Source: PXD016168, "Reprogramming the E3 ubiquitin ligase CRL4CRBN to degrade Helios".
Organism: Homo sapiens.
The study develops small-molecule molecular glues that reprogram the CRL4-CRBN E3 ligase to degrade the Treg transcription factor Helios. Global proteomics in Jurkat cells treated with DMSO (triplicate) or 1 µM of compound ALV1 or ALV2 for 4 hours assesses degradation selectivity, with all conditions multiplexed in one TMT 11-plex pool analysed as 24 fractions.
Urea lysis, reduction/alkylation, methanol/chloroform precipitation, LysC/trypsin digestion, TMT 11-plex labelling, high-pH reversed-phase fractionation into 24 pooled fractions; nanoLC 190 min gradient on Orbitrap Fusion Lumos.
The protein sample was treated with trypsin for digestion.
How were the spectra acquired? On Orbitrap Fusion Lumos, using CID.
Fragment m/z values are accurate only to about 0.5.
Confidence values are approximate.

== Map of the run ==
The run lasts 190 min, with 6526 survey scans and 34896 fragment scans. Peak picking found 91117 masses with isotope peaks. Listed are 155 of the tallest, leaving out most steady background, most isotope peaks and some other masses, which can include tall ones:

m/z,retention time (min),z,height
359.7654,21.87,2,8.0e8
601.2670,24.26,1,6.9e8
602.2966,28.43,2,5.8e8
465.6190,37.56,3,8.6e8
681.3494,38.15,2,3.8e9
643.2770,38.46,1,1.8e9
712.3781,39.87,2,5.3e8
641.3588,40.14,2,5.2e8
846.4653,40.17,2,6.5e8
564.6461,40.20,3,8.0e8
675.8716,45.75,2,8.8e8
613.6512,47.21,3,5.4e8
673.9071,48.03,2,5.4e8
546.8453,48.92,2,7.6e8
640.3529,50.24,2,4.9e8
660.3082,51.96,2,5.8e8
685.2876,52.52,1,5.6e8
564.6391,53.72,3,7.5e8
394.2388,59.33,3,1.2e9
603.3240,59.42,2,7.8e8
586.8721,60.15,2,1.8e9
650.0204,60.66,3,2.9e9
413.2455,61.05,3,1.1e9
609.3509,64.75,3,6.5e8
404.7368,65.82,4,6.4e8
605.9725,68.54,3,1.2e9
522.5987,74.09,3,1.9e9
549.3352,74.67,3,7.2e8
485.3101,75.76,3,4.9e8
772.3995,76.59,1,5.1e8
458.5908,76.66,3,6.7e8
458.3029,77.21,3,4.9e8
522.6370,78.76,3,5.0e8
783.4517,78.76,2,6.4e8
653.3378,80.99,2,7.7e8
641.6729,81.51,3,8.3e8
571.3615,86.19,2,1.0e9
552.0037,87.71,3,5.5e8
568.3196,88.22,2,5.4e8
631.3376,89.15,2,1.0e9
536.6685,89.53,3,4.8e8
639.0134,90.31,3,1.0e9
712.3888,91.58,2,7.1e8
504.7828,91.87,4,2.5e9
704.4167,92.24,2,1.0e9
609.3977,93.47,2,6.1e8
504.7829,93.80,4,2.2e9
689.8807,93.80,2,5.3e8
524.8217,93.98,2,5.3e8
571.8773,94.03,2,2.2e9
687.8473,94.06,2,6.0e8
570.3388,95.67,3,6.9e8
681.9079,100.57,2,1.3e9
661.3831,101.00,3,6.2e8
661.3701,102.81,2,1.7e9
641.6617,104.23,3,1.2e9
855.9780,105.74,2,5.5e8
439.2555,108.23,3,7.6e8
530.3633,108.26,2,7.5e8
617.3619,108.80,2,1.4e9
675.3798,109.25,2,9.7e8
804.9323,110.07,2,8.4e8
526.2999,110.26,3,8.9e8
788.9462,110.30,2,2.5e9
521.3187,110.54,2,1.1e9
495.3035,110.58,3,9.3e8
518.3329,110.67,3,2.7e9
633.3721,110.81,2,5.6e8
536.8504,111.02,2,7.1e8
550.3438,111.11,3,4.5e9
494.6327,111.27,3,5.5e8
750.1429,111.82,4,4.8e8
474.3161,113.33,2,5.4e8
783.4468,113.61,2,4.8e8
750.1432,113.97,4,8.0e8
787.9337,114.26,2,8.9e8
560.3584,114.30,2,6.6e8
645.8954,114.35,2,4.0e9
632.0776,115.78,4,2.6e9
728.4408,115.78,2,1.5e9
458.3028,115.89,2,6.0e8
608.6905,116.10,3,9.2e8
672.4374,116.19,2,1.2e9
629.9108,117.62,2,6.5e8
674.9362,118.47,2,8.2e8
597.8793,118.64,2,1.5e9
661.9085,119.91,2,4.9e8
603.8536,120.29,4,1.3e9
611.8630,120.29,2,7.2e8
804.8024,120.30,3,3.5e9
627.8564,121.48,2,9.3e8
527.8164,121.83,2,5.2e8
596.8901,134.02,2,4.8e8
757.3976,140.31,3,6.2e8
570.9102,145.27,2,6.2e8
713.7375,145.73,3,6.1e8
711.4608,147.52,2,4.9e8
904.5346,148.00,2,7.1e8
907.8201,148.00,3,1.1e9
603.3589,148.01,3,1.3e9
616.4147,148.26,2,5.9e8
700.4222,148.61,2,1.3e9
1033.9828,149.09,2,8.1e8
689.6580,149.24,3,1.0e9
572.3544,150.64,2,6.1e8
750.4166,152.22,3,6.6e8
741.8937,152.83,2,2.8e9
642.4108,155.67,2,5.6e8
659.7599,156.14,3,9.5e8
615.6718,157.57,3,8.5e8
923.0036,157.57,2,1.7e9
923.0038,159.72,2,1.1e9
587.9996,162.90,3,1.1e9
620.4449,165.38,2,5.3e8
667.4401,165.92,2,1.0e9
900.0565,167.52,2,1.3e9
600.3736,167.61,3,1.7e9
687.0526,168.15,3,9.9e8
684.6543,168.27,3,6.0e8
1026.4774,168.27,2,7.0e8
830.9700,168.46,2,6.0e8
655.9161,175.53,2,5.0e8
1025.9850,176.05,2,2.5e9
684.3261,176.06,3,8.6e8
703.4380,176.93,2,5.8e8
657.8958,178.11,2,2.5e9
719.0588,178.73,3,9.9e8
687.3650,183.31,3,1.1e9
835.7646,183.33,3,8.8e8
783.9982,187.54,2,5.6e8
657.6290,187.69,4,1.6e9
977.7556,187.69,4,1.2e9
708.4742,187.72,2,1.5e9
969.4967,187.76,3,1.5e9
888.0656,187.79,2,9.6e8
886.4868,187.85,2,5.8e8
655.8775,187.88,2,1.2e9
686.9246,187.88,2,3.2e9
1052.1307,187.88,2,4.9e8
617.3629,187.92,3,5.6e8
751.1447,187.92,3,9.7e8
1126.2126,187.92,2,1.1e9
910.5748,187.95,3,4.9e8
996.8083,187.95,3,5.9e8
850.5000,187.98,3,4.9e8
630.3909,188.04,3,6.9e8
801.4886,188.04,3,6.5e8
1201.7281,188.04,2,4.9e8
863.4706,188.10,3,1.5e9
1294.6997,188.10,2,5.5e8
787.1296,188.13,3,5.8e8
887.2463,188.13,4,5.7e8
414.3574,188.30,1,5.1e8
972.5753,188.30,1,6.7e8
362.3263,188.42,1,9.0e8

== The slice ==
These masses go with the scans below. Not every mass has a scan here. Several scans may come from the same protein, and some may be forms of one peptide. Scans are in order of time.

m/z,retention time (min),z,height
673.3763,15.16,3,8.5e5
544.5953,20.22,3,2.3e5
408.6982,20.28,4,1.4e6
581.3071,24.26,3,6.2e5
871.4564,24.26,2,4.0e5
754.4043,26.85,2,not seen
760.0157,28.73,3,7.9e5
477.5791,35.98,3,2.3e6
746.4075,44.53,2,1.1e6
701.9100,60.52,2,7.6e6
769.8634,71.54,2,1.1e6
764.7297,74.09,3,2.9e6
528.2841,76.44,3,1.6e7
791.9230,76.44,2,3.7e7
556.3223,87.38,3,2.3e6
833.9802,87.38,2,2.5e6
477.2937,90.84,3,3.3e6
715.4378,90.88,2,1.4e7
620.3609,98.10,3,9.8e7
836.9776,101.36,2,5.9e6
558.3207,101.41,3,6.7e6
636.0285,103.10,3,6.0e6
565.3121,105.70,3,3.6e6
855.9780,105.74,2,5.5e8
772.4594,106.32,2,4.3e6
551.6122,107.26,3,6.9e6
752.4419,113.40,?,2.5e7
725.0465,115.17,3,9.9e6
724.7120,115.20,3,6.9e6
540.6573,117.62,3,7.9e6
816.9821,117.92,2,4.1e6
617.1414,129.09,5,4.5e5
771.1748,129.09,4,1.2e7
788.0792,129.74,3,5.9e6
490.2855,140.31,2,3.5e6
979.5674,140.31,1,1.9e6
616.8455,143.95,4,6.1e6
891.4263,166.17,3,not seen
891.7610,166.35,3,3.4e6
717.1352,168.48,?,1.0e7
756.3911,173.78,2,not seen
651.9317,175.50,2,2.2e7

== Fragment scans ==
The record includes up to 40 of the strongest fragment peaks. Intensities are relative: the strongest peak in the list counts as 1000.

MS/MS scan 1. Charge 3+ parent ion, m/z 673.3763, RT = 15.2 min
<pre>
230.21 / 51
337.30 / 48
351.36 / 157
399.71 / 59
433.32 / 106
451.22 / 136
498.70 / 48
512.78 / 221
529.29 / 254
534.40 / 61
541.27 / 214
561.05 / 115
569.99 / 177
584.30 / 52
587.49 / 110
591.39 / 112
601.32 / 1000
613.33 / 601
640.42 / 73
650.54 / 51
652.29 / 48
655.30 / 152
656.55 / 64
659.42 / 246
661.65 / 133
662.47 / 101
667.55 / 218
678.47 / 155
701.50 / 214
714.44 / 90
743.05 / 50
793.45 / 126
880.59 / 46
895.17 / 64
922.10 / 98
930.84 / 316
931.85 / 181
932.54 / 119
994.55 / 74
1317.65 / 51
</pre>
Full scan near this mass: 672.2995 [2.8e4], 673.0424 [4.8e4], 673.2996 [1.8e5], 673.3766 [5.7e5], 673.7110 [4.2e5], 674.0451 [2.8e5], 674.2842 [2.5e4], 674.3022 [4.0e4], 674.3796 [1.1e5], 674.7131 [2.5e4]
Peptide: (tmt)-K(tmt)NPPENSDSGTGK(tmt)
Estimated probability: 99%
Source protein: Eukaryotic translation initiation factor 5 (EIF5, P55010)
Assigned peaks: 613.33 b7^2, 659.42 y11^2, 512.78 b5^2, 667.55 prec-18^3, 701.50 b2, 569.99 b6^2, 351.36 b2^2, 678.47 y5, 793.45 y6 or b11^2, 561.05 b6-18^2, 591.39 y4, 587.49 b1, 433.32 y2, 714.44 b9^2, 994.55 y8, 534.40 y3, 399.71 b3^2, 650.54 y11-18^2, 1317.65 y11, 743.05 b10^2, 880.59 y7

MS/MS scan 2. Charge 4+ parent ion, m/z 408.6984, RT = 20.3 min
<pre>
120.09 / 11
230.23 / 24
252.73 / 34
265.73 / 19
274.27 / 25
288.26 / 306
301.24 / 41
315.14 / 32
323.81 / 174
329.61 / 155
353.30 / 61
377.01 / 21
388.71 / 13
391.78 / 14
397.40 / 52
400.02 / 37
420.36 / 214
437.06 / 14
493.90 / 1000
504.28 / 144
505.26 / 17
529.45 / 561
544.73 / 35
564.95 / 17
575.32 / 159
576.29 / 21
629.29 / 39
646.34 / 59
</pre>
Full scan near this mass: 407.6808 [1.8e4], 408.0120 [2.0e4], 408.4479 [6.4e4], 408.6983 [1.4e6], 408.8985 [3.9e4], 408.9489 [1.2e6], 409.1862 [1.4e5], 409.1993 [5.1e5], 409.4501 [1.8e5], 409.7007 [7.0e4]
Peptide: (tmt)-C(cam)NAAFGAHDFHR
Estimated probability: 99%
Source protein: E3 ubiquitin-protein ligase BRE1B (RNF40, O75150)
Assigned peaks: 493.90 y8^2, 529.45 y9^2, 420.36 y7^2, 323.81 b4^2 or y8-18^3, 575.32 b3, 329.61 y8^3, 504.28 b2, 353.30 y9^3, 646.34 b4, 629.29 b4-17, 230.23 y3^2, 377.01 y10^3, 576.29 b3 iso1, 505.26 b2 iso1, 120.09 imm F

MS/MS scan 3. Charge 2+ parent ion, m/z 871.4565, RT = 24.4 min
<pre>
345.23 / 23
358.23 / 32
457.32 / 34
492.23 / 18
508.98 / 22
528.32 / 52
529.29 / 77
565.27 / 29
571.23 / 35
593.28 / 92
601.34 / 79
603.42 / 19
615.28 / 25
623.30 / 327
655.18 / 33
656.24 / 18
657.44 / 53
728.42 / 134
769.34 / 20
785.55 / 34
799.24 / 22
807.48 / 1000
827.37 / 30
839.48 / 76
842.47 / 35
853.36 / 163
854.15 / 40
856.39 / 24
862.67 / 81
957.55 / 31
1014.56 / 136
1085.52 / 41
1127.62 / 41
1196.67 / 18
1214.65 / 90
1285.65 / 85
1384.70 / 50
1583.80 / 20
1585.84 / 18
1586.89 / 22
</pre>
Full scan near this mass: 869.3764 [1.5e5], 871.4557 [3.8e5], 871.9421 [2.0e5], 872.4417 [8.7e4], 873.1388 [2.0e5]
Peptide: (tmt)-QVAEQGGDLSPAANR
Estimated probability: 99%
Source protein: Serine/threonine-protein kinase 10 (STK10, O94804)
Assigned peaks: 1014.56 b8, 728.42 y7, 1214.65 y12 or b10, 1285.65 y13, 862.67 prec-18^2, 657.44 b4, 1384.70 y14, 1085.52 y11, 1127.62 b9, 842.47 b6, 457.32 b2, 785.55 b5, 358.23 b1, 957.55 y10, 615.28 y6

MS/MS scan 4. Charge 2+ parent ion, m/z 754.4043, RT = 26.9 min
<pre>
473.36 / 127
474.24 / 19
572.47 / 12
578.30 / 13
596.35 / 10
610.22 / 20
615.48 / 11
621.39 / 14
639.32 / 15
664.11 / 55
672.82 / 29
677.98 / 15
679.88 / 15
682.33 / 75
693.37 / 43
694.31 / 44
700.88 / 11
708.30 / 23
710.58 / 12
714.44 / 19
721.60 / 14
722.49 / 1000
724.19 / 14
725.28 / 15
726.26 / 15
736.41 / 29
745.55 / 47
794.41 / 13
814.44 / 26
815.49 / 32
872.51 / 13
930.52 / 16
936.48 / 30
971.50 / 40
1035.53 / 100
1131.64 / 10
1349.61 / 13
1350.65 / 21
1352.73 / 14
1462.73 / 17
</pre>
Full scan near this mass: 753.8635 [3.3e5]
Peptide: (tmt)-M(ox)C(cam)QEAAVPK(tmt)
Estimated probability: 90%
Source protein: Hemogen (HEMGN, Q9BXL5)
Assigned peaks: 473.36 y2, 1035.53 b7, 745.55 prec-18^2, 971.50 y7, 936.48 b6, 474.24 y2 iso1, 794.41 b4, 572.47 y3

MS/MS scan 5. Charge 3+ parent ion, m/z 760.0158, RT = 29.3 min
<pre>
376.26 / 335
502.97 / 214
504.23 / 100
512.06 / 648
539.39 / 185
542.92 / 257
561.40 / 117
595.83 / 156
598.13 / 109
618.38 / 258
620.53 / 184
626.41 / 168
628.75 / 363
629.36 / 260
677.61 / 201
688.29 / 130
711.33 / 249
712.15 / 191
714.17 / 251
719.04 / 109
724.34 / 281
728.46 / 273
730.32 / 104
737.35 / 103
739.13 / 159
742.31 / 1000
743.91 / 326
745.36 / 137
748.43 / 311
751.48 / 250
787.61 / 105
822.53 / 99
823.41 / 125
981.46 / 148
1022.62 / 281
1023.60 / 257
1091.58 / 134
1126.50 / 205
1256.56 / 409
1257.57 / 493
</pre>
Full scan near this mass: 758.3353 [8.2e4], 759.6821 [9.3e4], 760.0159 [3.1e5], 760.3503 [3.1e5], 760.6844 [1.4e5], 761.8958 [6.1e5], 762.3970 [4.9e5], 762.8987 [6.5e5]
Peptide: (tmt)-M(diox)GGGGAMNM(ox)GDPYGSGGQK(tmt)
Estimated probability: 25%
Other contenders: (tmt)-MGGGGAM(diox)NM(ox)GDPYGSGGQK(tmt) (prob. 10%)
The doubt is over which residue is modified.
Source protein: Splicing factor, proline- and glutamine-rich (SFPQ, P23246), if the peptide is right
Assigned peaks (top candidate): 512.06 y8^2, 1256.56 b11, 628.75 b11^2, 376.26 y1, 1022.62 y8, 728.46 y12^2, 618.38 y4, 542.92 b9^2, 677.61 b12^2, 745.36 y6-17, 823.41 b7, 561.40 y3, 598.13 y10^2, 787.61 b14^2, 504.23 y2

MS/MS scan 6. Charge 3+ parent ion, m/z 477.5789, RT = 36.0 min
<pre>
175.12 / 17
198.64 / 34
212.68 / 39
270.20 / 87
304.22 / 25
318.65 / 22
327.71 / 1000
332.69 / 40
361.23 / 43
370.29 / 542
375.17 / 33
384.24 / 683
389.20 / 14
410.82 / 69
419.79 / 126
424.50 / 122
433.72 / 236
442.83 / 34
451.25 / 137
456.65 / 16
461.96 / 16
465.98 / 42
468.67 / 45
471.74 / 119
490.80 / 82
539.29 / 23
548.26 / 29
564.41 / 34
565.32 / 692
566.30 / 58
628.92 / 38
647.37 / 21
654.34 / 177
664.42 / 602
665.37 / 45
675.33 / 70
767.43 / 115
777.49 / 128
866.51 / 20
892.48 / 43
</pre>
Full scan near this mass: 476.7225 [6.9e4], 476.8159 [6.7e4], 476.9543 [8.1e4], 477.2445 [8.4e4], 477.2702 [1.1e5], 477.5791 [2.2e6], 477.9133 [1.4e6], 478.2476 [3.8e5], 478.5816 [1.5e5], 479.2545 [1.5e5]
Peptide: (tmt)-GHDDIVNFER
Estimated probability: 99%
Source protein: Pleckstrin homology domain-containing family A member 7 (PLEKHA7, Q6IQ23)
Assigned peaks: 327.71 b4^2, 565.32 y4, 384.24 b5^2, 664.42 y5, 433.72 b6^2, 654.34 b4, 451.25 y3, 777.49 y6, 471.74 prec-18^3, 767.43 b5, 270.20 b3^2, 490.80 b7^2, 566.30 y4 iso1, 665.37 y5 iso1, 892.48 y7, 332.69 y5^2, 212.68 b2^2, 628.92 b9^2, 548.26 y4-17, 304.22 y2, 539.29 b3, 647.37 y5-17, 866.51 b6, 175.12 y1

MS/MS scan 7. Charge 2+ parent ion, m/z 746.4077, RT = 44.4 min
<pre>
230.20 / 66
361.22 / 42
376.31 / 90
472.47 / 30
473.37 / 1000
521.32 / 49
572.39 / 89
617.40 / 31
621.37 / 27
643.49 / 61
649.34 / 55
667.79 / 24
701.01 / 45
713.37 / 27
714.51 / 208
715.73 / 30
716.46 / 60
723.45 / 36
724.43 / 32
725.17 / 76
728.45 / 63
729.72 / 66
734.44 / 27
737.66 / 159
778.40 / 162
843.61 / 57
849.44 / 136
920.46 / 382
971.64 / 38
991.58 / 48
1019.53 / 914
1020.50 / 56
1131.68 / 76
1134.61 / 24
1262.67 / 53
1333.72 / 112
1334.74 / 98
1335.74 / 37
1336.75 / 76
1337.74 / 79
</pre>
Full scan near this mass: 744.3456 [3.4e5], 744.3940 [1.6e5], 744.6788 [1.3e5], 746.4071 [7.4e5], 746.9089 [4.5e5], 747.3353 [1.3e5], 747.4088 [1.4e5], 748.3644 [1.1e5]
Against scan 4, the neutral mass is about 15.99 Da lighter. Shared peaks include scan 4's y2, y3 and y7. Shifted by that mass: scan 4's b4 to 778.40, b6 to 920.46, b7 to 1019.53.
Peptide: (tmt)-MC(cam)QEAAVPK(tmt)
Estimated probability: 99%
Source protein: Hemogen (HEMGN, Q9BXL5)
Assigned peaks: 473.37 y2, 1019.53 b7, 920.46 b6, 714.51 y5, 778.40 b4, 737.66 prec-18^2, 849.44 b5, 376.31 y1, 572.39 y3, 1131.68 y8, 643.49 y4, 843.61 y6, 1020.50 b7 iso1, 649.34 b3, 521.32 b2, 991.58 a7, 361.22 b1, 971.64 y7, 621.37 a3

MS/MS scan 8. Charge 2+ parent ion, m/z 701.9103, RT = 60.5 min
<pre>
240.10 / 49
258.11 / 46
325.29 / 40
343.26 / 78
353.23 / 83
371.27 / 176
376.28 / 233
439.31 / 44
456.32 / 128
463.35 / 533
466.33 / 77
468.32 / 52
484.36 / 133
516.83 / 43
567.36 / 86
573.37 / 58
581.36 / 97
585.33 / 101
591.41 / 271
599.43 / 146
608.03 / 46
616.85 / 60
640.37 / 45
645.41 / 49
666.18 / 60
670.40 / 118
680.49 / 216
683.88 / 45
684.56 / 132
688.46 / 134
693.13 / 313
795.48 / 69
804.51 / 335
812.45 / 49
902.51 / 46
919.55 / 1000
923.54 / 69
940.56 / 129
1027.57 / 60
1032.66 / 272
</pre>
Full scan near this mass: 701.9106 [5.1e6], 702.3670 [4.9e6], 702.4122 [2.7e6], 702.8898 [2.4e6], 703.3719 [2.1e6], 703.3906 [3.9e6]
Peptide: IGSLIDVNQSK(tmt)
Estimated probability: 99%
Source protein: Protein mago nashi homolog 2 (MAGOHB, Q96A72) (or a close relative)
Assigned peaks: 919.55 y6, 463.35 y2, 804.51 y5, 693.13 prec-18^2, 1032.66 y7, 591.41 y3, 376.28 y1, 680.49 b7-18, 371.27 b4, 599.43 b6, 688.46 y4-17, 484.36 b5, 940.56 b9, 456.32 a5, 581.36 b6-18, 353.23 b4-18, 343.26 a4, 466.33 b5-18, 795.48 b8-17, 923.54 b9-17, 1027.57 b10, 616.85 y9^2, 812.45 b8, 240.10 b3-18, 645.41 y10^2, 258.11 b3, 608.03 y9-18^2, 902.51 y6-17, 516.83 y7^2

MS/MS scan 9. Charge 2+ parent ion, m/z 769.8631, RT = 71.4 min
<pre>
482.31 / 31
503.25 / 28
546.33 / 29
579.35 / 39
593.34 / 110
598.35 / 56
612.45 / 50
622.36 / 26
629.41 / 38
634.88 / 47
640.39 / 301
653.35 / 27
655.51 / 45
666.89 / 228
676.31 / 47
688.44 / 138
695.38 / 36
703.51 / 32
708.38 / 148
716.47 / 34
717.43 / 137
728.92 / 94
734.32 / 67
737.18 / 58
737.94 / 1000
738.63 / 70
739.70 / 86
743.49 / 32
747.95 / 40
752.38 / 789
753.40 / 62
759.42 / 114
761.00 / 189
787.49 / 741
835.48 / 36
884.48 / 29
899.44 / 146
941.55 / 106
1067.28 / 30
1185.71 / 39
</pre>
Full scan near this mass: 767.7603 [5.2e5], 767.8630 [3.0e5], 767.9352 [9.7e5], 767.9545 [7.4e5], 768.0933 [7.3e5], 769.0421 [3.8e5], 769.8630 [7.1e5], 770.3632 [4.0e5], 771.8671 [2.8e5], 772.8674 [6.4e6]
Peptide: (tmt)-EGSHFPGPFM(ox)TS
Estimated probability: 99%
Source protein: Gamma-interferon-inducible protein 16 (IFI16, Q16666)
Assigned peaks: 752.38 y7, 787.49 b5, 640.39 b4, 666.89 b10^2, 761.00 prec-18^2, 708.38 b11-18^2, 899.44 y8, 717.43 b11^2, 759.42 a5, 593.34 b9^2, 941.55 b7, 734.32 y7-18, 753.40 y7 iso1, 598.35 y5, 612.45 a4, 1185.71 b9, 884.48 b6, 503.25 b3, 622.36 b4-18

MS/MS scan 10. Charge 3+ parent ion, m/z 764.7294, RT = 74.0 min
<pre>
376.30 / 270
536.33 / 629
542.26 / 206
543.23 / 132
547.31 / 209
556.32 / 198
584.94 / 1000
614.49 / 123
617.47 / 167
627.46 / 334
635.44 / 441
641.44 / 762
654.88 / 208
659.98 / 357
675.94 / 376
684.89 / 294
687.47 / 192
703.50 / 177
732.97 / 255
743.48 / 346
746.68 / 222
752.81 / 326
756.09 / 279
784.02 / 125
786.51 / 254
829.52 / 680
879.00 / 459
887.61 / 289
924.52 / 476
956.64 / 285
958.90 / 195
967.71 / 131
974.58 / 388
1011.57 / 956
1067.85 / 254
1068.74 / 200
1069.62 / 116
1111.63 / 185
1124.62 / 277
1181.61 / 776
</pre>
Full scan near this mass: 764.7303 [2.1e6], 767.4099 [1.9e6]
Peptide: (tmt)-EALSGVTSHGLSC(cam)EVC(cam)K(tmt)
Estimated probability: 99%
Source protein: Diacylglycerol kinase delta (DGKD, Q16760)
Assigned peaks: 584.94 b10^2, 1011.57 y6, 1181.61 y8, 641.44 b11^2, 829.52 b14^2, 536.33 y2, 924.52 y5, 879.00 b15^2, 635.44 y3, 974.58 b8, 675.94 b12-18^2, 659.98 y9^2, 684.89 b12^2, 887.61 b7, 756.09 b13-18^2, 1124.62 y7, 376.30 y1, 786.51 b6, 547.31 b9-18^2, 556.32 b9^2, 687.47 b5, 1111.63 b9, 703.50 y10^2, 617.47 y3-18, 967.71 y16^2

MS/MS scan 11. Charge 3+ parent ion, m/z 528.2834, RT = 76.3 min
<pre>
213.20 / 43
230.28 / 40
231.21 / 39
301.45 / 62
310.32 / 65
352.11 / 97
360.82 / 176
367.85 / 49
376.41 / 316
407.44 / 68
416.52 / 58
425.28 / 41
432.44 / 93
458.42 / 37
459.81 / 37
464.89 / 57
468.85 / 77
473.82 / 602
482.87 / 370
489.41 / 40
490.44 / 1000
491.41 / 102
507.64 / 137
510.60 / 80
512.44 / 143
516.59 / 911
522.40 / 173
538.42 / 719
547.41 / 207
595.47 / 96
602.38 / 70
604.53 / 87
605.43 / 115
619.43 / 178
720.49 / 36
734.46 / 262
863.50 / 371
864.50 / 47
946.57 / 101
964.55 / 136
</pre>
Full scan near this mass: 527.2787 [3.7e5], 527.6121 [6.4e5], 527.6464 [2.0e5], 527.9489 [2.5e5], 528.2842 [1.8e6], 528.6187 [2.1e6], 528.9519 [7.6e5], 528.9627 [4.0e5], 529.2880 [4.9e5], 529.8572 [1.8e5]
Peptide: (tmt)-LDFEETENK(tmt)
Estimated probability: 99%
Source protein: Bromodomain-containing protein 8 (BRD8, Q9H0E9)
Assigned peaks: 490.44 y2, 538.42 b7-18^2, 473.82 b6-18^2, 863.50 b5, 482.87 b6^2, 376.41 y1, 734.46 b4, 547.41 b7^2, 619.43 y3, 360.82 y4^2, 522.40 prec-18^3, 964.55 b6, 605.43 b3, 491.41 y2 iso1, 946.57 b6-18, 595.47 b8-18^2, 432.44 b5^2, 604.53 b8^2, 602.38 y3-17, 310.32 y3^2, 367.85 b4^2, 864.50 b5 iso1, 425.28 y5^2, 458.42 b2, 720.49 y4

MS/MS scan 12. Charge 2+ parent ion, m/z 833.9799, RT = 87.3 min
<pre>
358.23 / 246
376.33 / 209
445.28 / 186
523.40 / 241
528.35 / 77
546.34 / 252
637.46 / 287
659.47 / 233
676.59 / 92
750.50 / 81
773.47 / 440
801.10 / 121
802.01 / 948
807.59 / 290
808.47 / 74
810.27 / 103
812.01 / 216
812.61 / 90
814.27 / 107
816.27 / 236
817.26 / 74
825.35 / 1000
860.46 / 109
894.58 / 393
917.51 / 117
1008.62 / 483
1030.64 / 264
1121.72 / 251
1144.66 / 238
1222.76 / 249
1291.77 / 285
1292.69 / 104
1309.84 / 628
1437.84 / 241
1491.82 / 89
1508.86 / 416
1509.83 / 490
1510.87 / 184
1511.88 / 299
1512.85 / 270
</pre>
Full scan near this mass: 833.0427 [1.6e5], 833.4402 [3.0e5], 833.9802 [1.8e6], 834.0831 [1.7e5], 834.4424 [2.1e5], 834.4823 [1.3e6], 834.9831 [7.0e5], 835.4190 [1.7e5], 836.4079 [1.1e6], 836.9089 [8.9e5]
Peptide: (tmt)-QSTLNSGLNFK(tmt)
Estimated probability: 99%
Source protein: AT-rich interactive domain-containing protein 5B (ARID5B, Q14865)
Assigned peaks: 825.35 prec-18^2, 1309.84 y10, 1008.62 y7, 773.47 b5, 894.58 y6, 807.59 y5, 637.46 y3, 1291.77 b10, 1030.64 b8, 546.34 b3, 1121.72 y8, 1222.76 y9, 358.23 b1, 523.40 y2, 1144.66 b9, 659.47 b4, 376.33 y1, 445.28 b2, 917.51 b7, 860.46 b6, 1292.69 b10 iso1, 750.50 y4, 528.35 b3-18, 808.47 y5 iso1

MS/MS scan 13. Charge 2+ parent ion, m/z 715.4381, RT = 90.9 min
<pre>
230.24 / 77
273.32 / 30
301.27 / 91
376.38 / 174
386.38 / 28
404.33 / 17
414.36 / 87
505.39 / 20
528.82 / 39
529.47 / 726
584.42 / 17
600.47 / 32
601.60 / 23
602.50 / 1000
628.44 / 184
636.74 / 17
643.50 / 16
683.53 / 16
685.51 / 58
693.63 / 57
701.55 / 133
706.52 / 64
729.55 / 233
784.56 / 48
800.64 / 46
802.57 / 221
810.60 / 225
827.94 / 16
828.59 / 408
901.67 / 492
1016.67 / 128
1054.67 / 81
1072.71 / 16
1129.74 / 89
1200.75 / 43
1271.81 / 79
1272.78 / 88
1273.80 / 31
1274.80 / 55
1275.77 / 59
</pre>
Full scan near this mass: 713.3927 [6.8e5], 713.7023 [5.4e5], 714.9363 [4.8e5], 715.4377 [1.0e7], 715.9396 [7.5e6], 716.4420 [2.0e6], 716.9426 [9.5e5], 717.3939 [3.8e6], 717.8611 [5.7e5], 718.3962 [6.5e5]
Peptide: (tmt)-ALDVTVPEK(tmt)
Estimated probability: 99%
Source protein: FSD1-like protein (FSD1L, Q9BXM9)
Assigned peaks: 602.50 y3, 529.47 b3, 901.67 y6, 828.59 b6, 729.55 b5, 810.60 b6-18, 802.57 y5, 628.44 b4, 376.38 y1, 701.55 y4, 1016.67 y7, 301.27 b1, 1129.74 y8, 414.36 b2, 1054.67 b8, 706.52 prec-18^2, 784.56 y5-18, 800.64 a6, 600.47 a4, 273.32 a1, 386.38 a2, 505.39 y2, 584.42 y3-18, 683.53 y4-18

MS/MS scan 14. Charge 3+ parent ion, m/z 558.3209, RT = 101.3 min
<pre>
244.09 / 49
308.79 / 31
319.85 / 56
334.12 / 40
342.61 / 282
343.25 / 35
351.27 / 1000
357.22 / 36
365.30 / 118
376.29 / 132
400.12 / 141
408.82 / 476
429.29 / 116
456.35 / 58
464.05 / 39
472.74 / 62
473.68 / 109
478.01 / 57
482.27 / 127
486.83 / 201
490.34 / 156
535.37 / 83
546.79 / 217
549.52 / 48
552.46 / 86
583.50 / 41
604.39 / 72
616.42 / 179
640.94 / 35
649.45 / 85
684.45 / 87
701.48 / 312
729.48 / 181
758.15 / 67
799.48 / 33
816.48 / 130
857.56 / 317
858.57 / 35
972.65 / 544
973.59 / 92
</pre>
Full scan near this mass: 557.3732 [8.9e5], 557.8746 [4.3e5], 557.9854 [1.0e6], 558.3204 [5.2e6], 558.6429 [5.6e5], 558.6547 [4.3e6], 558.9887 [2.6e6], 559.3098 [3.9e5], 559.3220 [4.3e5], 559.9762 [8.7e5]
Peptide: (tmt)-LLC(cam)LQDPNNK(tmt)
Estimated probability: 99%
Source protein: Lysine-specific demethylase 3A (KDM3A, Q9Y4C1)
Assigned peaks: 351.27 y4^2, 972.65 b6, 408.82 y5^2, 857.56 b5, 701.48 y4, 486.83 b6^2, 729.48 b4, 616.42 b3, 490.34 y2, 376.29 y1, 816.48 y5, 365.30 b4^2, 429.29 b5^2, 973.59 b6 iso1, 684.45 y4-17, 552.46 prec-18^3, 649.45 b9^2, 535.37 b7^2, 604.39 y3, 472.74 y6^2, 456.35 b2, 478.01 b6-18^2, 583.50 b8-18^2, 343.25 b1, 858.57 b5 iso1, 799.48 y5-17

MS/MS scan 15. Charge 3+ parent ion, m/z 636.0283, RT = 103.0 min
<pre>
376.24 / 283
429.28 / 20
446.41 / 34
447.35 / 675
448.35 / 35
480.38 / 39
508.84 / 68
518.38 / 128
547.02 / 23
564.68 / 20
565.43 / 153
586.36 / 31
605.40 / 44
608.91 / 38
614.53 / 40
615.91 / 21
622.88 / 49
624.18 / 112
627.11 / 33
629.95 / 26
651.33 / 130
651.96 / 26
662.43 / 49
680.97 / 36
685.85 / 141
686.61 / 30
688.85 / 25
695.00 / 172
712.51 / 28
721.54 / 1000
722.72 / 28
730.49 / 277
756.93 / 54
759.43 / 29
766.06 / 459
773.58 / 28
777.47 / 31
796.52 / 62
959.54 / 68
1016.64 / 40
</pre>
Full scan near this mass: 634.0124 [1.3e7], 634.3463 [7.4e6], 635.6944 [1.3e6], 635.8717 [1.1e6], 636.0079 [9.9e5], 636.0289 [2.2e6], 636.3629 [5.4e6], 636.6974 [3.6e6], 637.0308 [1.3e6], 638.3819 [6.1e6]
Peptide: (tmt)-VEQPLYGLDGSAAK(tmt)
Estimated probability: 99%
Source protein: Isoform 2 of Serine/threonine-protein kinase tousled-like 2 (TLK2, Q86UE8-2) (or a close relative)
Assigned peaks: 721.54 b12-18^2, 447.35 y2, 766.06 b13^2, 376.24 y1, 730.49 b12^2, 695.00 b11^2, 565.43 b8^2, 685.85 b11-18^2, 651.33 b10^2, 518.38 y3, 508.84 b7^2, 959.54 b6, 796.52 b5, 756.93 b13-18^2, 662.43 y5, 622.88 b9^2, 605.40 y4, 1016.64 b7, 448.35 y2 iso1, 777.47 y6, 586.36 b3, 759.43 y6-18, 429.28 y2-18

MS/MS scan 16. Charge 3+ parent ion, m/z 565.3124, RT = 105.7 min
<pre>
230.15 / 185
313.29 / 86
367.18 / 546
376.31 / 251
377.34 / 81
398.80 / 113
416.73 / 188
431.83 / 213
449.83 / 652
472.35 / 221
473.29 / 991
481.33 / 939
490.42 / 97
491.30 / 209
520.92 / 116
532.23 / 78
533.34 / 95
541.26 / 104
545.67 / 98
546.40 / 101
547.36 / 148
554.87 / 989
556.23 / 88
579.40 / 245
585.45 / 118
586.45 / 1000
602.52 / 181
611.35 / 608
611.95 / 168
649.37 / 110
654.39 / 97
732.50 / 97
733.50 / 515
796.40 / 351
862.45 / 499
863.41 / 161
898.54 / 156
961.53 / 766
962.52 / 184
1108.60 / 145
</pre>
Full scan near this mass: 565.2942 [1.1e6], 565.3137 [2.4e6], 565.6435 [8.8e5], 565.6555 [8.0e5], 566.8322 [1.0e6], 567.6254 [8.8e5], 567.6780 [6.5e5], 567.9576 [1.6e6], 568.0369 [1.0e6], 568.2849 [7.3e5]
Peptide: (tmt)-YGEPGEVFIN(-nh3)K(tmt)
Estimated probability: 75%
Source protein: Splicing factor, proline- and glutamine-rich (SFPQ, P23246), if the peptide is right
Assigned peaks: 586.45 y3, 473.29 y2, 554.87 b8^2, 481.33 y6^2 or b7^2, 961.53 b7 or y6, 611.35 b9^2, 367.18 b5^2, 733.50 y4, 862.45 b6, 376.31 y1, 579.40 b3, 472.35 b7-18^2 or y6-18^2, 431.83 b6^2, 416.73 y5^2, 602.52 b9-18^2, 863.41 b6 iso1, 1108.60 b8, 377.34 y1 iso1

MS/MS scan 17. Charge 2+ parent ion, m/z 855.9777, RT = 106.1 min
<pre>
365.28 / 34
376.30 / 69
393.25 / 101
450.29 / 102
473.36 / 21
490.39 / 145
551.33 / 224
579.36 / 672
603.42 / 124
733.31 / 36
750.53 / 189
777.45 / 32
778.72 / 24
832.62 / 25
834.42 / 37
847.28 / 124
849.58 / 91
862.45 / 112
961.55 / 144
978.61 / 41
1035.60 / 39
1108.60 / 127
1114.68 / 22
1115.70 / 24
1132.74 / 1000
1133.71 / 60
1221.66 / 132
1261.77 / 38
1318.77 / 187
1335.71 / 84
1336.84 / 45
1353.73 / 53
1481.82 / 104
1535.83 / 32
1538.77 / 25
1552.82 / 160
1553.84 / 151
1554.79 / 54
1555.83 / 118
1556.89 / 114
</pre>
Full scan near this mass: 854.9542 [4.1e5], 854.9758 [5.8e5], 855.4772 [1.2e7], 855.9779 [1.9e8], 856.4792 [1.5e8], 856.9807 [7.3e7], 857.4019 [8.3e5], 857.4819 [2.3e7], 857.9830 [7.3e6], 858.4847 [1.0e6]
Peptide: (tmt)-YGEPGEVFINK(tmt)
Estimated probability: 99%
Source protein: Splicing factor, proline- and glutamine-rich (SFPQ, P23246)
Assigned peaks: 1132.74 y8, 579.36 b3, 551.33 a3, 750.53 y4, 1318.77 y10, 490.39 y2, 961.55 b7, 1221.66 b9, 1108.60 b8, 603.42 y3, 847.28 prec-18^2, 862.45 b6, 450.29 b2, 393.25 b1, 849.58 y5, 1335.71 b10, 376.30 y1, 1133.71 y8 iso1, 1336.84 b10 iso1, 978.61 y6, 1035.60 y7, 1261.77 y9, 834.42 a6, 733.31 b5, 365.28 a1, 832.62 y5-17, 1115.70 y8-17, 1114.68 y8-18, 473.36 y2-17

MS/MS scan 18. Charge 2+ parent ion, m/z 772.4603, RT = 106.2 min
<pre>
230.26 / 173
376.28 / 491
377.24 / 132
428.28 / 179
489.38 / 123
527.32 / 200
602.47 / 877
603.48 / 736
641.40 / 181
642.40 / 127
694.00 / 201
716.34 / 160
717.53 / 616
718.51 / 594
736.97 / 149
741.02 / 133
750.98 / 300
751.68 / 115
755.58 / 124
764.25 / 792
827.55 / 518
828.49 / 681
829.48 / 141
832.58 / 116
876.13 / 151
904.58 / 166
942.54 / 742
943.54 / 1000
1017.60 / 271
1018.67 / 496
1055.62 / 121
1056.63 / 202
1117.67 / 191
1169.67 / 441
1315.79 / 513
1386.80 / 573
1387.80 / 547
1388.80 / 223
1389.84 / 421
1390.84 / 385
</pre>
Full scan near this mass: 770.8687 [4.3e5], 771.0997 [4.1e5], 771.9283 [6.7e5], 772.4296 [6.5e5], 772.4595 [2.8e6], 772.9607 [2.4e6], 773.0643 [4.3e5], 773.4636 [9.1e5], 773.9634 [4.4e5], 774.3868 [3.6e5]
Peptide: (tmt)-PTVNADDLLK(tmt)
Estimated probability: 99%
Source protein: Vacuolar protein sorting-associated protein 4A (VPS4A, Q9UN37)
Assigned peaks: 602.47 y3, 942.54 b7, 717.53 y4, 827.55 b6, 376.28 y1, 1017.60 y7, 527.32 b3, 641.40 b4, 428.28 b2, 377.24 y1 iso1, 489.38 y2, 1055.62 b8, 832.58 y5

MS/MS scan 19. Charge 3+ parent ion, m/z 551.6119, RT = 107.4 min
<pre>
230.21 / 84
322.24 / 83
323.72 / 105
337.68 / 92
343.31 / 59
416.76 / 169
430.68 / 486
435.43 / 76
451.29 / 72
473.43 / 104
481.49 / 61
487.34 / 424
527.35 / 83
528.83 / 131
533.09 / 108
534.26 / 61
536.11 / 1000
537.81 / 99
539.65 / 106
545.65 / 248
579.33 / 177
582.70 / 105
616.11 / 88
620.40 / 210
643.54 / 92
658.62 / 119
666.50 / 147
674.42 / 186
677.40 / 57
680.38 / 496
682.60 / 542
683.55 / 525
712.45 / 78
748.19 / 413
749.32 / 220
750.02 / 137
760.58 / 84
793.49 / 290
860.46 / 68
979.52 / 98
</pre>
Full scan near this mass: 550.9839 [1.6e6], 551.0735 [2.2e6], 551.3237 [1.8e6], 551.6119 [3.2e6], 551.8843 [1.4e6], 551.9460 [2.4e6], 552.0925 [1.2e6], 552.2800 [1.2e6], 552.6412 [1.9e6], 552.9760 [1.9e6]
Peptide: (tmt)-HC(cam)FWLTQEFR
Estimated probability: 99%
Source protein: Lysine-specific demethylase 3A (KDM3A, Q9Y4C1)
Assigned peaks: 680.38 y5, 430.68 b4^2, 487.34 b5^2, 793.49 y6, 545.65 prec-18^3, 674.42 b3, 579.33 y4, 666.50 b8^2, 528.83 b6-18^2, 537.81 b6^2, 979.52 y7, 337.68 b3^2, 527.35 b2, 322.24 y2, 451.29 y3, 860.46 b4, 481.49 y7-18^2

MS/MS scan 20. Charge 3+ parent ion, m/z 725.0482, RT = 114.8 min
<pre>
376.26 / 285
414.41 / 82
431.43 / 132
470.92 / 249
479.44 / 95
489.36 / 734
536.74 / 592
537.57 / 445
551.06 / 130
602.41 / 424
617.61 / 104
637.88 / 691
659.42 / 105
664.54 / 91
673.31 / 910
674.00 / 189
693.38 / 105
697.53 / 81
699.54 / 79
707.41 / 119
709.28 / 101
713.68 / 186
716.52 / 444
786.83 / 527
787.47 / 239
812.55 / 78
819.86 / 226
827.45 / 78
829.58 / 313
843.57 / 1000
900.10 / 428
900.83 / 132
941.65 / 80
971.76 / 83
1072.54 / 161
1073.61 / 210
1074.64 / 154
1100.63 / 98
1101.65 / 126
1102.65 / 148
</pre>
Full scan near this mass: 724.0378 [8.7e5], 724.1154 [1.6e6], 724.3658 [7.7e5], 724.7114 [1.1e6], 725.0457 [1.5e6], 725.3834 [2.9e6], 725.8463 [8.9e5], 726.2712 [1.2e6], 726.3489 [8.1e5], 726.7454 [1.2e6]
Peptide: (tmt)-GQSPLDLC(cam)PDPNLC(cam)K(tmt) with an M+1 precursor
Estimated probability: 30%
Source protein: E3 ubiquitin-protein ligase MIB1 (MIB1, Q86YT6), if the peptide is right
Assigned peaks: 673.31 y9^2, 536.74 y7^2, 376.26 y1, 470.92 b7^2, 787.47 y11^2, 1072.54 y7, 551.06 b8^2, 1100.63 b8, 664.54 y9-18^2, 414.41 b6^2, 827.45 b6

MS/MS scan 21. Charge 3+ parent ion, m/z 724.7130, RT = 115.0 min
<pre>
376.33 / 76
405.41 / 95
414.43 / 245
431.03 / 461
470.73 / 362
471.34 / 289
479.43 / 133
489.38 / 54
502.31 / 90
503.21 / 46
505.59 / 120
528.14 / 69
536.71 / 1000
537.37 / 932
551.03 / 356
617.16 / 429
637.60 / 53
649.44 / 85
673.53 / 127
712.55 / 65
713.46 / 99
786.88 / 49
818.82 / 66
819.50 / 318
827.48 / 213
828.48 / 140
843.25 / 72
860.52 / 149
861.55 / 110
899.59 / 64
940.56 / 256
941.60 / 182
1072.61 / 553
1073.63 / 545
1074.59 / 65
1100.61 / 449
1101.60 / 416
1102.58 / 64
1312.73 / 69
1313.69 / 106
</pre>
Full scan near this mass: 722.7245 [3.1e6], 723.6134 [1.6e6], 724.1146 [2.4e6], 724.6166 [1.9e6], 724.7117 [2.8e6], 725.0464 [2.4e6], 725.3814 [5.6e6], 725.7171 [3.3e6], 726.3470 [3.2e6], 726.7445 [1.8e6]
Peptide: (tmt)-GQSPLDLC(cam)PDPNLC(cam)K(tmt)
Estimated probability: 99%
Source protein: E3 ubiquitin-protein ligase MIB1 (MIB1, Q86YT6)
Assigned peaks: 536.71 y7^2, 1072.61 y7, 431.03 y5^2, 1100.61 b8, 617.16 y8^2, 470.73 b7^2, 551.03 b8^2, 940.56 b7, 414.43 b6^2, 827.48 b6, 941.60 b7 iso1, 860.52 y5, 828.48 b6 iso1, 673.53 y9^2, 502.31 b3, 649.44 y3, 376.33 y1, 1312.73 b10, 818.82 b13^2, 712.55 b5

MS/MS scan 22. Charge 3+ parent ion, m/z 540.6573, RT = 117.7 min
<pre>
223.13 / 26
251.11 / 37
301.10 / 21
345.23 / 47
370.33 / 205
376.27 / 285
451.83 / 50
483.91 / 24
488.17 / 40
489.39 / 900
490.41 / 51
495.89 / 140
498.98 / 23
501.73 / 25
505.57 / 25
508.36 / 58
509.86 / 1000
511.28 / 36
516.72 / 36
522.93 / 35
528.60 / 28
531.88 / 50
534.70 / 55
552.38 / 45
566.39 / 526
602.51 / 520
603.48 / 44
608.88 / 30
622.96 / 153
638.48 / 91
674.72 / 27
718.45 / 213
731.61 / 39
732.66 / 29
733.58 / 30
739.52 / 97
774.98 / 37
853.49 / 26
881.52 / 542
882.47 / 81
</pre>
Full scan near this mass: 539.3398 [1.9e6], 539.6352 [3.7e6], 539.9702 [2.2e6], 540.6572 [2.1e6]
Peptide: (tmt)-DYPLYHLIK(tmt)
Estimated probability: 99%
Source protein: Tetratricopeptide repeat protein 21B (TTC21B, Q7Z4L5)
Assigned peaks: 509.86 b6^2, 489.39 y2, 881.52 b5, 566.39 b7^2, 602.51 y3, 376.27 y1, 718.45 b4, 370.33 y4^2, 622.96 b8^2, 739.52 y4, 638.48 y8^2, 882.47 b5 iso1, 490.41 y2 iso1, 451.83 y5^2, 345.23 b1, 603.48 y3 iso1

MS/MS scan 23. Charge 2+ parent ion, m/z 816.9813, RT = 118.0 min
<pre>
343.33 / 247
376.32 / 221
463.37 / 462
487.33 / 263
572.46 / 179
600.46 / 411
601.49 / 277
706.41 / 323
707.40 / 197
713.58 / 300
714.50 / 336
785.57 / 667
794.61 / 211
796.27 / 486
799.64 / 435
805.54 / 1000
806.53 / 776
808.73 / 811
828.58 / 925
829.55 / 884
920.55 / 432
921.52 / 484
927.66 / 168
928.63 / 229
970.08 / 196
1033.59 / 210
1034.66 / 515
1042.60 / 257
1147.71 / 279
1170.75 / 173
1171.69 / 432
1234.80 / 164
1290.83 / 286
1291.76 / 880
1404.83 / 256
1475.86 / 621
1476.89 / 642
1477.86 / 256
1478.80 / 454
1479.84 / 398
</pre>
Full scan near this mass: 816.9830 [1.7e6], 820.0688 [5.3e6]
Compared with scan 8, the neutral mass is about 230.14 Da heavier. Recurring here: that scan's y1 and y2. Moved by the same mass: scan 8's b8 to 1042.60, b9 to 1170.75.
Peptide: (tmt)-IGSLIDVN(deam)QSK(tmt)
Estimated probability: 85%
Other contenders: (tmt)-IGSLIDVNQ(deam)SK(tmt) (prob. 15%)
The doubt is over which residue is modified.
Source protein: Protein mago nashi homolog 2 (MAGOHB, Q96A72) (or a close relative)
Assigned peaks (top candidate): 805.54 y5, 828.58 b6, 463.37 y2, 920.55 y6, 600.46 b4, 706.41 y4, 713.58 b5, 1290.83 y10, 487.33 b3, 1042.60 b8, 343.33 b1, 376.32 y1, 1033.59 y7, 572.46 a4, 1170.75 b9, 927.66 b7

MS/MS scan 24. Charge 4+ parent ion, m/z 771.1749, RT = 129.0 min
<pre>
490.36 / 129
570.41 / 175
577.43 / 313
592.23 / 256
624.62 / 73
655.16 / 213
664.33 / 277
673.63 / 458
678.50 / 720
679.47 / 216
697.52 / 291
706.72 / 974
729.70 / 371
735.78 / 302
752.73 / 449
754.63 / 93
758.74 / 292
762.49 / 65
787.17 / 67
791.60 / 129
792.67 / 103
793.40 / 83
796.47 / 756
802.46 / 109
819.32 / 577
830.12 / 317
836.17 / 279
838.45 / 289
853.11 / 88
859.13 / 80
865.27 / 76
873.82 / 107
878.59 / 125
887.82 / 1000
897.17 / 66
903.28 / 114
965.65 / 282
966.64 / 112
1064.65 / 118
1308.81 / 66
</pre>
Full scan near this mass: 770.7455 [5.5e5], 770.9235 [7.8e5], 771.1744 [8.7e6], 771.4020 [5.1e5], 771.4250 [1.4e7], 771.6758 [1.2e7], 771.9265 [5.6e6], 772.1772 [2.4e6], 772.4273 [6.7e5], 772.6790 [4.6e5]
Peptide: (tmt)-NPETRPSAAQLLEHPFVSSITSNK(tmt)
Estimated probability: 99%
Source protein: Serine/threonine-protein kinase 10 (STK10, O94804)
Assigned peaks: 887.82 b14^2, 706.72 b17^3, 678.50 y4, 819.32 b13^2, 673.63 b16^3, 752.73 y19^3, 577.43 y3, 735.78 b18^3, 838.45 y21^3, 965.65 y7, 592.23 b14^3, 679.47 y4 iso1, 655.16 y10^2, 570.41 b3, 490.36 y2, 791.60 y5, 878.59 y6, 1064.65 y8, 903.28 b23^3, 966.64 y7 iso1, 802.46 b20^3, 754.63 b12^2, 865.27 b22^3, 624.62 b15^3, 1308.81 y10

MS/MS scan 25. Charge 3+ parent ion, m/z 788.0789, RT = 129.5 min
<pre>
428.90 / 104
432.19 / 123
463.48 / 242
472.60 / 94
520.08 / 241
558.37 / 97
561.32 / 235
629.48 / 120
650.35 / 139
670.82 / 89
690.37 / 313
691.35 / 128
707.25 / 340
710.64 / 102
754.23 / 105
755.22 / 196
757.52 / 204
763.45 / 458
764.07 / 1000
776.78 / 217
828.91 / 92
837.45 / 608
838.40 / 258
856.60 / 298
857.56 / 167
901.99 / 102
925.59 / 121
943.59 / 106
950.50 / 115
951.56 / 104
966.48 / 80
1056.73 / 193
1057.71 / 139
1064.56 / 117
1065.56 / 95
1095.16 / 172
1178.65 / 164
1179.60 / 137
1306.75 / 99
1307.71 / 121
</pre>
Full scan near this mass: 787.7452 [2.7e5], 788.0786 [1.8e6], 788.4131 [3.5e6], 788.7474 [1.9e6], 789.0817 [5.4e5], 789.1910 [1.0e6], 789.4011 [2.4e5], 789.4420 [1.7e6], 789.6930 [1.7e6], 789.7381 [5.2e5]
Peptide: (tmt)-NITAQVSIQNNLFEEQER
Estimated probability: 99%
Source protein: TRAF-type zinc finger domain-containing protein 1 (TRAFD1, O14545)
Assigned peaks: 837.45 y6, 763.45 b12^2, 707.25 b11^2, 690.37 y5, 856.60 b6, 838.40 y6 iso1, 561.32 y4, 757.52 b5, 1056.73 b8, 857.56 b6 iso1, 1178.65 y9, 1057.71 b8 iso1, 1179.60 y9 iso1, 691.35 y5 iso1, 432.19 y3, 925.59 b7-18, 629.48 b4, 1064.56 y8, 950.50 y7, 943.59 b7, 754.23 y12^2, 710.64 y11^2, 1306.75 y10, 558.37 b3, 1065.56 y8 iso1, 966.48 b15^2

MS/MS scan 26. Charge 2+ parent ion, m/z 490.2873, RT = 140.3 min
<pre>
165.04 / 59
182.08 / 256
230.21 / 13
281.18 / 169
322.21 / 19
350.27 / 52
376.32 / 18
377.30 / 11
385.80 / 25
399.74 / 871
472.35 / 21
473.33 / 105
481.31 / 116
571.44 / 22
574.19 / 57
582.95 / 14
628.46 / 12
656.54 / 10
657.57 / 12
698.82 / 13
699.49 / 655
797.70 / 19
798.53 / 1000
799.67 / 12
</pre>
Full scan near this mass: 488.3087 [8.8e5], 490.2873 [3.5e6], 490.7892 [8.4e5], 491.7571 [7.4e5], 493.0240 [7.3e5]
Peptide: (tmt)-IDIGAVY
Estimated probability: 98%
Source protein: DNA primase small subunit (PRIM1, P49642)
Assigned peaks: 798.53 b6, 699.49 b5, 182.08 y1, 281.18 y2, 481.31 prec-18^2, 165.04 y1-17, 571.44 b3, 628.46 b4, 799.67 b6 iso1

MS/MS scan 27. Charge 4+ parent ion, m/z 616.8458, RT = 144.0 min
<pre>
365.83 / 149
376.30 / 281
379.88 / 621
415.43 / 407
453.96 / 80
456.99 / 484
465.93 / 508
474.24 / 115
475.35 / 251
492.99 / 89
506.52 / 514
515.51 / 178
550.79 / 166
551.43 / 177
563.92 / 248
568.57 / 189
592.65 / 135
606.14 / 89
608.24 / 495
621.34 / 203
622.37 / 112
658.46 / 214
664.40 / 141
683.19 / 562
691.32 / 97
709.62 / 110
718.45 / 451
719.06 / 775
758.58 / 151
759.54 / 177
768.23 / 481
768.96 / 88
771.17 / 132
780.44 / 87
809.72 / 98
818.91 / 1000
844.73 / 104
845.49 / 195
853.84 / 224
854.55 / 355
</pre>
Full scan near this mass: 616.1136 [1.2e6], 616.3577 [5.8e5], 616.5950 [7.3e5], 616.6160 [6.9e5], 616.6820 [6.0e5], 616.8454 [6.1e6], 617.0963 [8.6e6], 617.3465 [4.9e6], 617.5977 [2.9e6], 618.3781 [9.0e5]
Peptide: (tmt)-IMFHATVATQTQFFHVK(tmt)
Estimated probability: 99%
Source protein: Gamma-interferon-inducible protein 16 (IFI16, Q16666)
Assigned peaks: 818.91 y12^2, 379.88 b4^2, 683.19 y9^2, 465.93 b6^2, 768.23 y11^2, 718.45 y10^2, 415.43 b5^2, 376.30 y1, 475.35 y2, 621.34 b3, 568.57 y7^2, 515.51 b7^2, 759.54 y4, 550.79 b8^2, 758.58 b4, 474.24 b2, 453.96 y5^2

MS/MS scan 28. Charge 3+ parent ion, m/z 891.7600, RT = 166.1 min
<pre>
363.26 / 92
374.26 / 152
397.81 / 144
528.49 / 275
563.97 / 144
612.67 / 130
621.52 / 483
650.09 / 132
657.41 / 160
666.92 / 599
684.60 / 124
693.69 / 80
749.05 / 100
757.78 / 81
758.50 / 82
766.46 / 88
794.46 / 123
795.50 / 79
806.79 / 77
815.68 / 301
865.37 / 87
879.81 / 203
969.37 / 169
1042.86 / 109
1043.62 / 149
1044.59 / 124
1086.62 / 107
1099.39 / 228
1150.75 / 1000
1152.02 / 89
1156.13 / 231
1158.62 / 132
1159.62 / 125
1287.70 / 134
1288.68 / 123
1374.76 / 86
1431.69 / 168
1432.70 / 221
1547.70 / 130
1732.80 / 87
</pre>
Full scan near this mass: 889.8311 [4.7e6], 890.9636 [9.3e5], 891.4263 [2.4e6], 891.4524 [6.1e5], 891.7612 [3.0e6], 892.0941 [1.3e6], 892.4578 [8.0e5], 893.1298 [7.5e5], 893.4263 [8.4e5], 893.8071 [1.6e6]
Peptide: (tmt)-QALDHFNADGSEDFC(cam)FLLSTR with an M+1 precursor
Estimated probability: 75%
Other contenders: (tmt)-QALDHFN(deam)ADGSEDFC(cam)FLLSTR (prob. 25%)
A deamidated peptide is hard to tell from a heavier isotope of the unmodified one.
Source protein: Chromodomain-helicase-DNA-binding protein 2 (CHD2, O14647)
Assigned peaks (top candidate): 666.92 y17-18^3, 621.52 b9^2, 815.68 b13^2, 528.49 b7^2, 1099.39 b17^2, 969.37 b15^2, 1431.69 y12, 657.41 b4, 1043.62 y8, 563.97 b8^2, 397.81 b5^2, 1287.70 y10, 650.09 b10^2, 1158.62 y9, 1044.59 y8 iso1, 684.60 b11-18^2, 794.46 b5, 1288.68 y10 iso1, 1042.86 b16^2, 749.05 b12-18^2 or y19^3, 363.26 y3, 766.46 a5 or y20-18^3, 1374.76 y11, 757.78 b12^2, 693.69 b11^2, 795.50 b5 iso1

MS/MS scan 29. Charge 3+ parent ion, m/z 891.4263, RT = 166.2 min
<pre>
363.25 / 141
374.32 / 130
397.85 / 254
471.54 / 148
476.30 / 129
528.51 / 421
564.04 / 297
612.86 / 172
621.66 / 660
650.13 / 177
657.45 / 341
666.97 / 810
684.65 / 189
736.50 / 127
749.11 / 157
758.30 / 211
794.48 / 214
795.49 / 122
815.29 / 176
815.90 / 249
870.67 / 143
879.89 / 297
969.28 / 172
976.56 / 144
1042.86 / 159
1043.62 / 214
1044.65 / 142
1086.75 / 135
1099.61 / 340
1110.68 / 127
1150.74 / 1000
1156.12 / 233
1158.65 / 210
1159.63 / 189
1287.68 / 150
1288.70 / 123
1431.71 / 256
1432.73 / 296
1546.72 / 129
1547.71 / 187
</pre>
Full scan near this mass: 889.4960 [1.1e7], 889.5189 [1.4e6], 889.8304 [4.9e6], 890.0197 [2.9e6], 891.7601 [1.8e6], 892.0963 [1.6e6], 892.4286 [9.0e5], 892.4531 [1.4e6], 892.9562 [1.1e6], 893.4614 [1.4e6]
Peptide: (tmt)-QALDHFNADGSEDFC(cam)FLLSTR
Estimated probability: 99%
Source protein: Chromodomain-helicase-DNA-binding protein 2 (CHD2, O14647)
Assigned peaks: 666.97 y17-18^3, 621.66 b9^2, 528.51 b7^2, 657.45 b4, 564.04 b8^2, 879.89 b14-18^2, 1431.71 y12, 397.85 b5^2, 794.48 b5, 1043.62 y8, 758.30 b12^2, 1158.65 y9, 1159.63 y9 iso1, 650.13 b10^2, 815.29 b13^2, 969.28 b15^2, 1042.86 b16^2, 749.11 b12-18^2 or y19^3, 1287.68 y10, 471.54 b6^2, 1044.65 y8 iso1, 363.25 y3, 1546.72 y13, 476.30 y4, 736.50 y6, 1288.70 y10 iso1, 795.49 b5 iso1

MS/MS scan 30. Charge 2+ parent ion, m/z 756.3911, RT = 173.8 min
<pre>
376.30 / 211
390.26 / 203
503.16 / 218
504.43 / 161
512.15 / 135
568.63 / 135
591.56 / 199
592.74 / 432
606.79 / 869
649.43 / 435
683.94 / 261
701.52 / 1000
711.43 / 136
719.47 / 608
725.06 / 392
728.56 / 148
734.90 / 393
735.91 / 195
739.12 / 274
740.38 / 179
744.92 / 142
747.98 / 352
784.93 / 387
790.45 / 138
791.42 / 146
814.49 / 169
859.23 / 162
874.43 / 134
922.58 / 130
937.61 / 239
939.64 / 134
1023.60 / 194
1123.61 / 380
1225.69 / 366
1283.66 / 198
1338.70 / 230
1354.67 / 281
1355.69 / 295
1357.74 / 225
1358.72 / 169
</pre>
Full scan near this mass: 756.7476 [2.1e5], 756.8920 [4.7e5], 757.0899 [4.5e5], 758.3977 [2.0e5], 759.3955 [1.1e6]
Peptide: (tmt)-C(cam)WTLMTMAIR
Estimated probability: 90%
Source protein: DNA primase small subunit (PRIM1, P49642)
Assigned peaks: 649.43 a3, 390.26 b1, 591.56 y5, 790.45 b4

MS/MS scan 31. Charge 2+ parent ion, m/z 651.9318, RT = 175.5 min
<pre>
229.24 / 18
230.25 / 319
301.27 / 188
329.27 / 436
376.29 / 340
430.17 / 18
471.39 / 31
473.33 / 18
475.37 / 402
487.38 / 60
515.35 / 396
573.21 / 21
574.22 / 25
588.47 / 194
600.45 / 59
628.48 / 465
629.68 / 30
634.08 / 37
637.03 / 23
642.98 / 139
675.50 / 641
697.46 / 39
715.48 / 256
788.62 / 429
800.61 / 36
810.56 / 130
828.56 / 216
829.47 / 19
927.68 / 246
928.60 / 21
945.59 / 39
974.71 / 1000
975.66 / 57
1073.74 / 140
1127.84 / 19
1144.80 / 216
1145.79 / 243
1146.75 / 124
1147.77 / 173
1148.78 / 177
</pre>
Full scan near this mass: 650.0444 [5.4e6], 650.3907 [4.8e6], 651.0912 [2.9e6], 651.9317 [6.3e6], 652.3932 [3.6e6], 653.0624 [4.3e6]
Peptide: (tmt)-VWLSIVK(tmt)
Estimated probability: 99%
Source protein: Chromatin-remodeling ATPase INO80 (INO80, Q9ULG1)
Assigned peaks: 974.71 y6, 675.50 y4, 628.48 b3, 329.27 b1, 788.62 y5, 475.37 y2, 515.35 b2, 376.29 y1, 715.48 b4, 927.68 b6, 828.56 b5, 588.47 y3, 301.27 a1, 642.98 prec-18^2, 810.56 b5-18, 487.38 a2, 600.45 a3, 975.66 y6 iso1, 697.46 b4-18, 800.61 a5, 928.60 b6 iso1, 829.47 b5 iso1

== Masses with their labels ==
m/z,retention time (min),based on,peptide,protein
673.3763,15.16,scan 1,(tmt)-K(tmt)NPPENSDSGTGK(tmt),EIF5
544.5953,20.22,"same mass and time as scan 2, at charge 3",(tmt)-C(cam)NAAFGAHDFHR,RNF40
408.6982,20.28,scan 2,(tmt)-C(cam)NAAFGAHDFHR,RNF40
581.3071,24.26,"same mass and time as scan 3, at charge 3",(tmt)-QVAEQGGDLSPAANR,STK10
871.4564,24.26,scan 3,(tmt)-QVAEQGGDLSPAANR,STK10
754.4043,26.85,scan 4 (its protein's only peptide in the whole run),(tmt)-M(ox)C(cam)QEAAVPK(tmt),HEMGN (rests on one peptide)
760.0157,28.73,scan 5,(tmt)-M(diox)GGGGAMNM(ox)GDPYGSGGQK(tmt) (only a guess),"SFPQ, if the peptide is right"
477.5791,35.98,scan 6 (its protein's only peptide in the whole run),(tmt)-GHDDIVNFER,PLEKHA7 (rests on one peptide)
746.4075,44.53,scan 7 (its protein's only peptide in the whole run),(tmt)-MC(cam)QEAAVPK(tmt),HEMGN (rests on one peptide)
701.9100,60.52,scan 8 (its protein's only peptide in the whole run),IGSLIDVNQSK(tmt),MAGOHB (or a close relative) (rests on one peptide)
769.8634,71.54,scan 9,(tmt)-EGSHFPGPFM(ox)TS,IFI16
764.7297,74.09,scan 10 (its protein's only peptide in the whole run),(tmt)-EALSGVTSHGLSC(cam)EVC(cam)K(tmt),DGKD (rests on one peptide)
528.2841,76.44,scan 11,(tmt)-LDFEETENK(tmt),BRD8
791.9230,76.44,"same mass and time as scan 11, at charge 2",(tmt)-LDFEETENK(tmt),BRD8
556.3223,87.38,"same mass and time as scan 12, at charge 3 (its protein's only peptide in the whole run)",(tmt)-QSTLNSGLNFK(tmt),ARID5B (rests on one peptide)
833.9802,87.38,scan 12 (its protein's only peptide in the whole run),(tmt)-QSTLNSGLNFK(tmt),ARID5B (rests on one peptide)
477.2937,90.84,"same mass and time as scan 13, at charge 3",(tmt)-ALDVTVPEK(tmt),FSD1L
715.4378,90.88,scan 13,(tmt)-ALDVTVPEK(tmt),FSD1L
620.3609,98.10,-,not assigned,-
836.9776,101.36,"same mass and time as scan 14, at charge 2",(tmt)-LLC(cam)LQDPNNK(tmt),KDM3A
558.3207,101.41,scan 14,(tmt)-LLC(cam)LQDPNNK(tmt),KDM3A
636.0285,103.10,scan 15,(tmt)-VEQPLYGLDGSAAK(tmt),TLK2 (or a close relative)
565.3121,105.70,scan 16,(tmt)-YGEPGEVFIN(-nh3)K(tmt) (uncertain),"SFPQ, if the peptide is right"
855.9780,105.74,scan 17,(tmt)-YGEPGEVFINK(tmt),SFPQ
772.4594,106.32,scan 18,(tmt)-PTVNADDLLK(tmt),VPS4A
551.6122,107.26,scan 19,(tmt)-HC(cam)FWLTQEFR,KDM3A
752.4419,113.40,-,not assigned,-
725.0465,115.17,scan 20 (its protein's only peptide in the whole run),(tmt)-GQSPLDLC(cam)PDPNLC(cam)K(tmt) with an M+1 precursor (only a guess),"MIB1, if the peptide is right (rests on one peptide)"
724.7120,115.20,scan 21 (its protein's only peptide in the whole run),(tmt)-GQSPLDLC(cam)PDPNLC(cam)K(tmt),MIB1 (rests on one peptide)
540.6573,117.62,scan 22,(tmt)-DYPLYHLIK(tmt),TTC21B
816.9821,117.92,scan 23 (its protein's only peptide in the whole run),(tmt)-IGSLIDVN(deam)QSK(tmt) (site uncertain),MAGOHB (or a close relative) (rests on one peptide)
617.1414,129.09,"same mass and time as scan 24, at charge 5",(tmt)-NPETRPSAAQLLEHPFVSSITSNK(tmt),STK10
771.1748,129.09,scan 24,(tmt)-NPETRPSAAQLLEHPFVSSITSNK(tmt),STK10
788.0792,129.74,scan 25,(tmt)-NITAQVSIQNNLFEEQER,TRAFD1
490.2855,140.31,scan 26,(tmt)-IDIGAVY,PRIM1
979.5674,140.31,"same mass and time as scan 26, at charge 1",(tmt)-IDIGAVY,PRIM1
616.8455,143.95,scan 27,(tmt)-IMFHATVATQTQFFHVK(tmt),IFI16
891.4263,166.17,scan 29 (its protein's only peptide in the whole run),(tmt)-QALDHFNADGSEDFC(cam)FLLSTR,CHD2 (rests on one peptide)
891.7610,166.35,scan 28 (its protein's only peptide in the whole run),(tmt)-QALDHFNADGSEDFC(cam)FLLSTR with an M+1 precursor (uncertain),CHD2 (rests on one peptide)
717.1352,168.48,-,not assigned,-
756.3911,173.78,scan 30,(tmt)-C(cam)WTLMTMAIR,PRIM1
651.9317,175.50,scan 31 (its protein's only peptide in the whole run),(tmt)-VWLSIVK(tmt),INO80 (rests on one peptide)

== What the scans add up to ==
- Scans 3 and 24: 2 peptides of Serine/threonine-protein kinase 10 (STK10, O94804). These scans cover residues 278-301 and 429-443 of its 968 residues.
- Scans 9 and 27: 2 peptides of Gamma-interferon-inducible protein 16 (IFI16, Q16666). These scans cover residues 227-243 and 463-474 of its 785 residues.
- Scans 14 and 19: 2 peptides of Lysine-specific demethylase 3A (KDM3A, Q9Y4C1). These scans cover residues 951-960 and 1272-1281 of its 1321 residues.
- Scans 26 and 30: 2 peptides of DNA primase small subunit (PRIM1, P49642). These scans cover residues 78-84 and 131-140 of its 420 residues.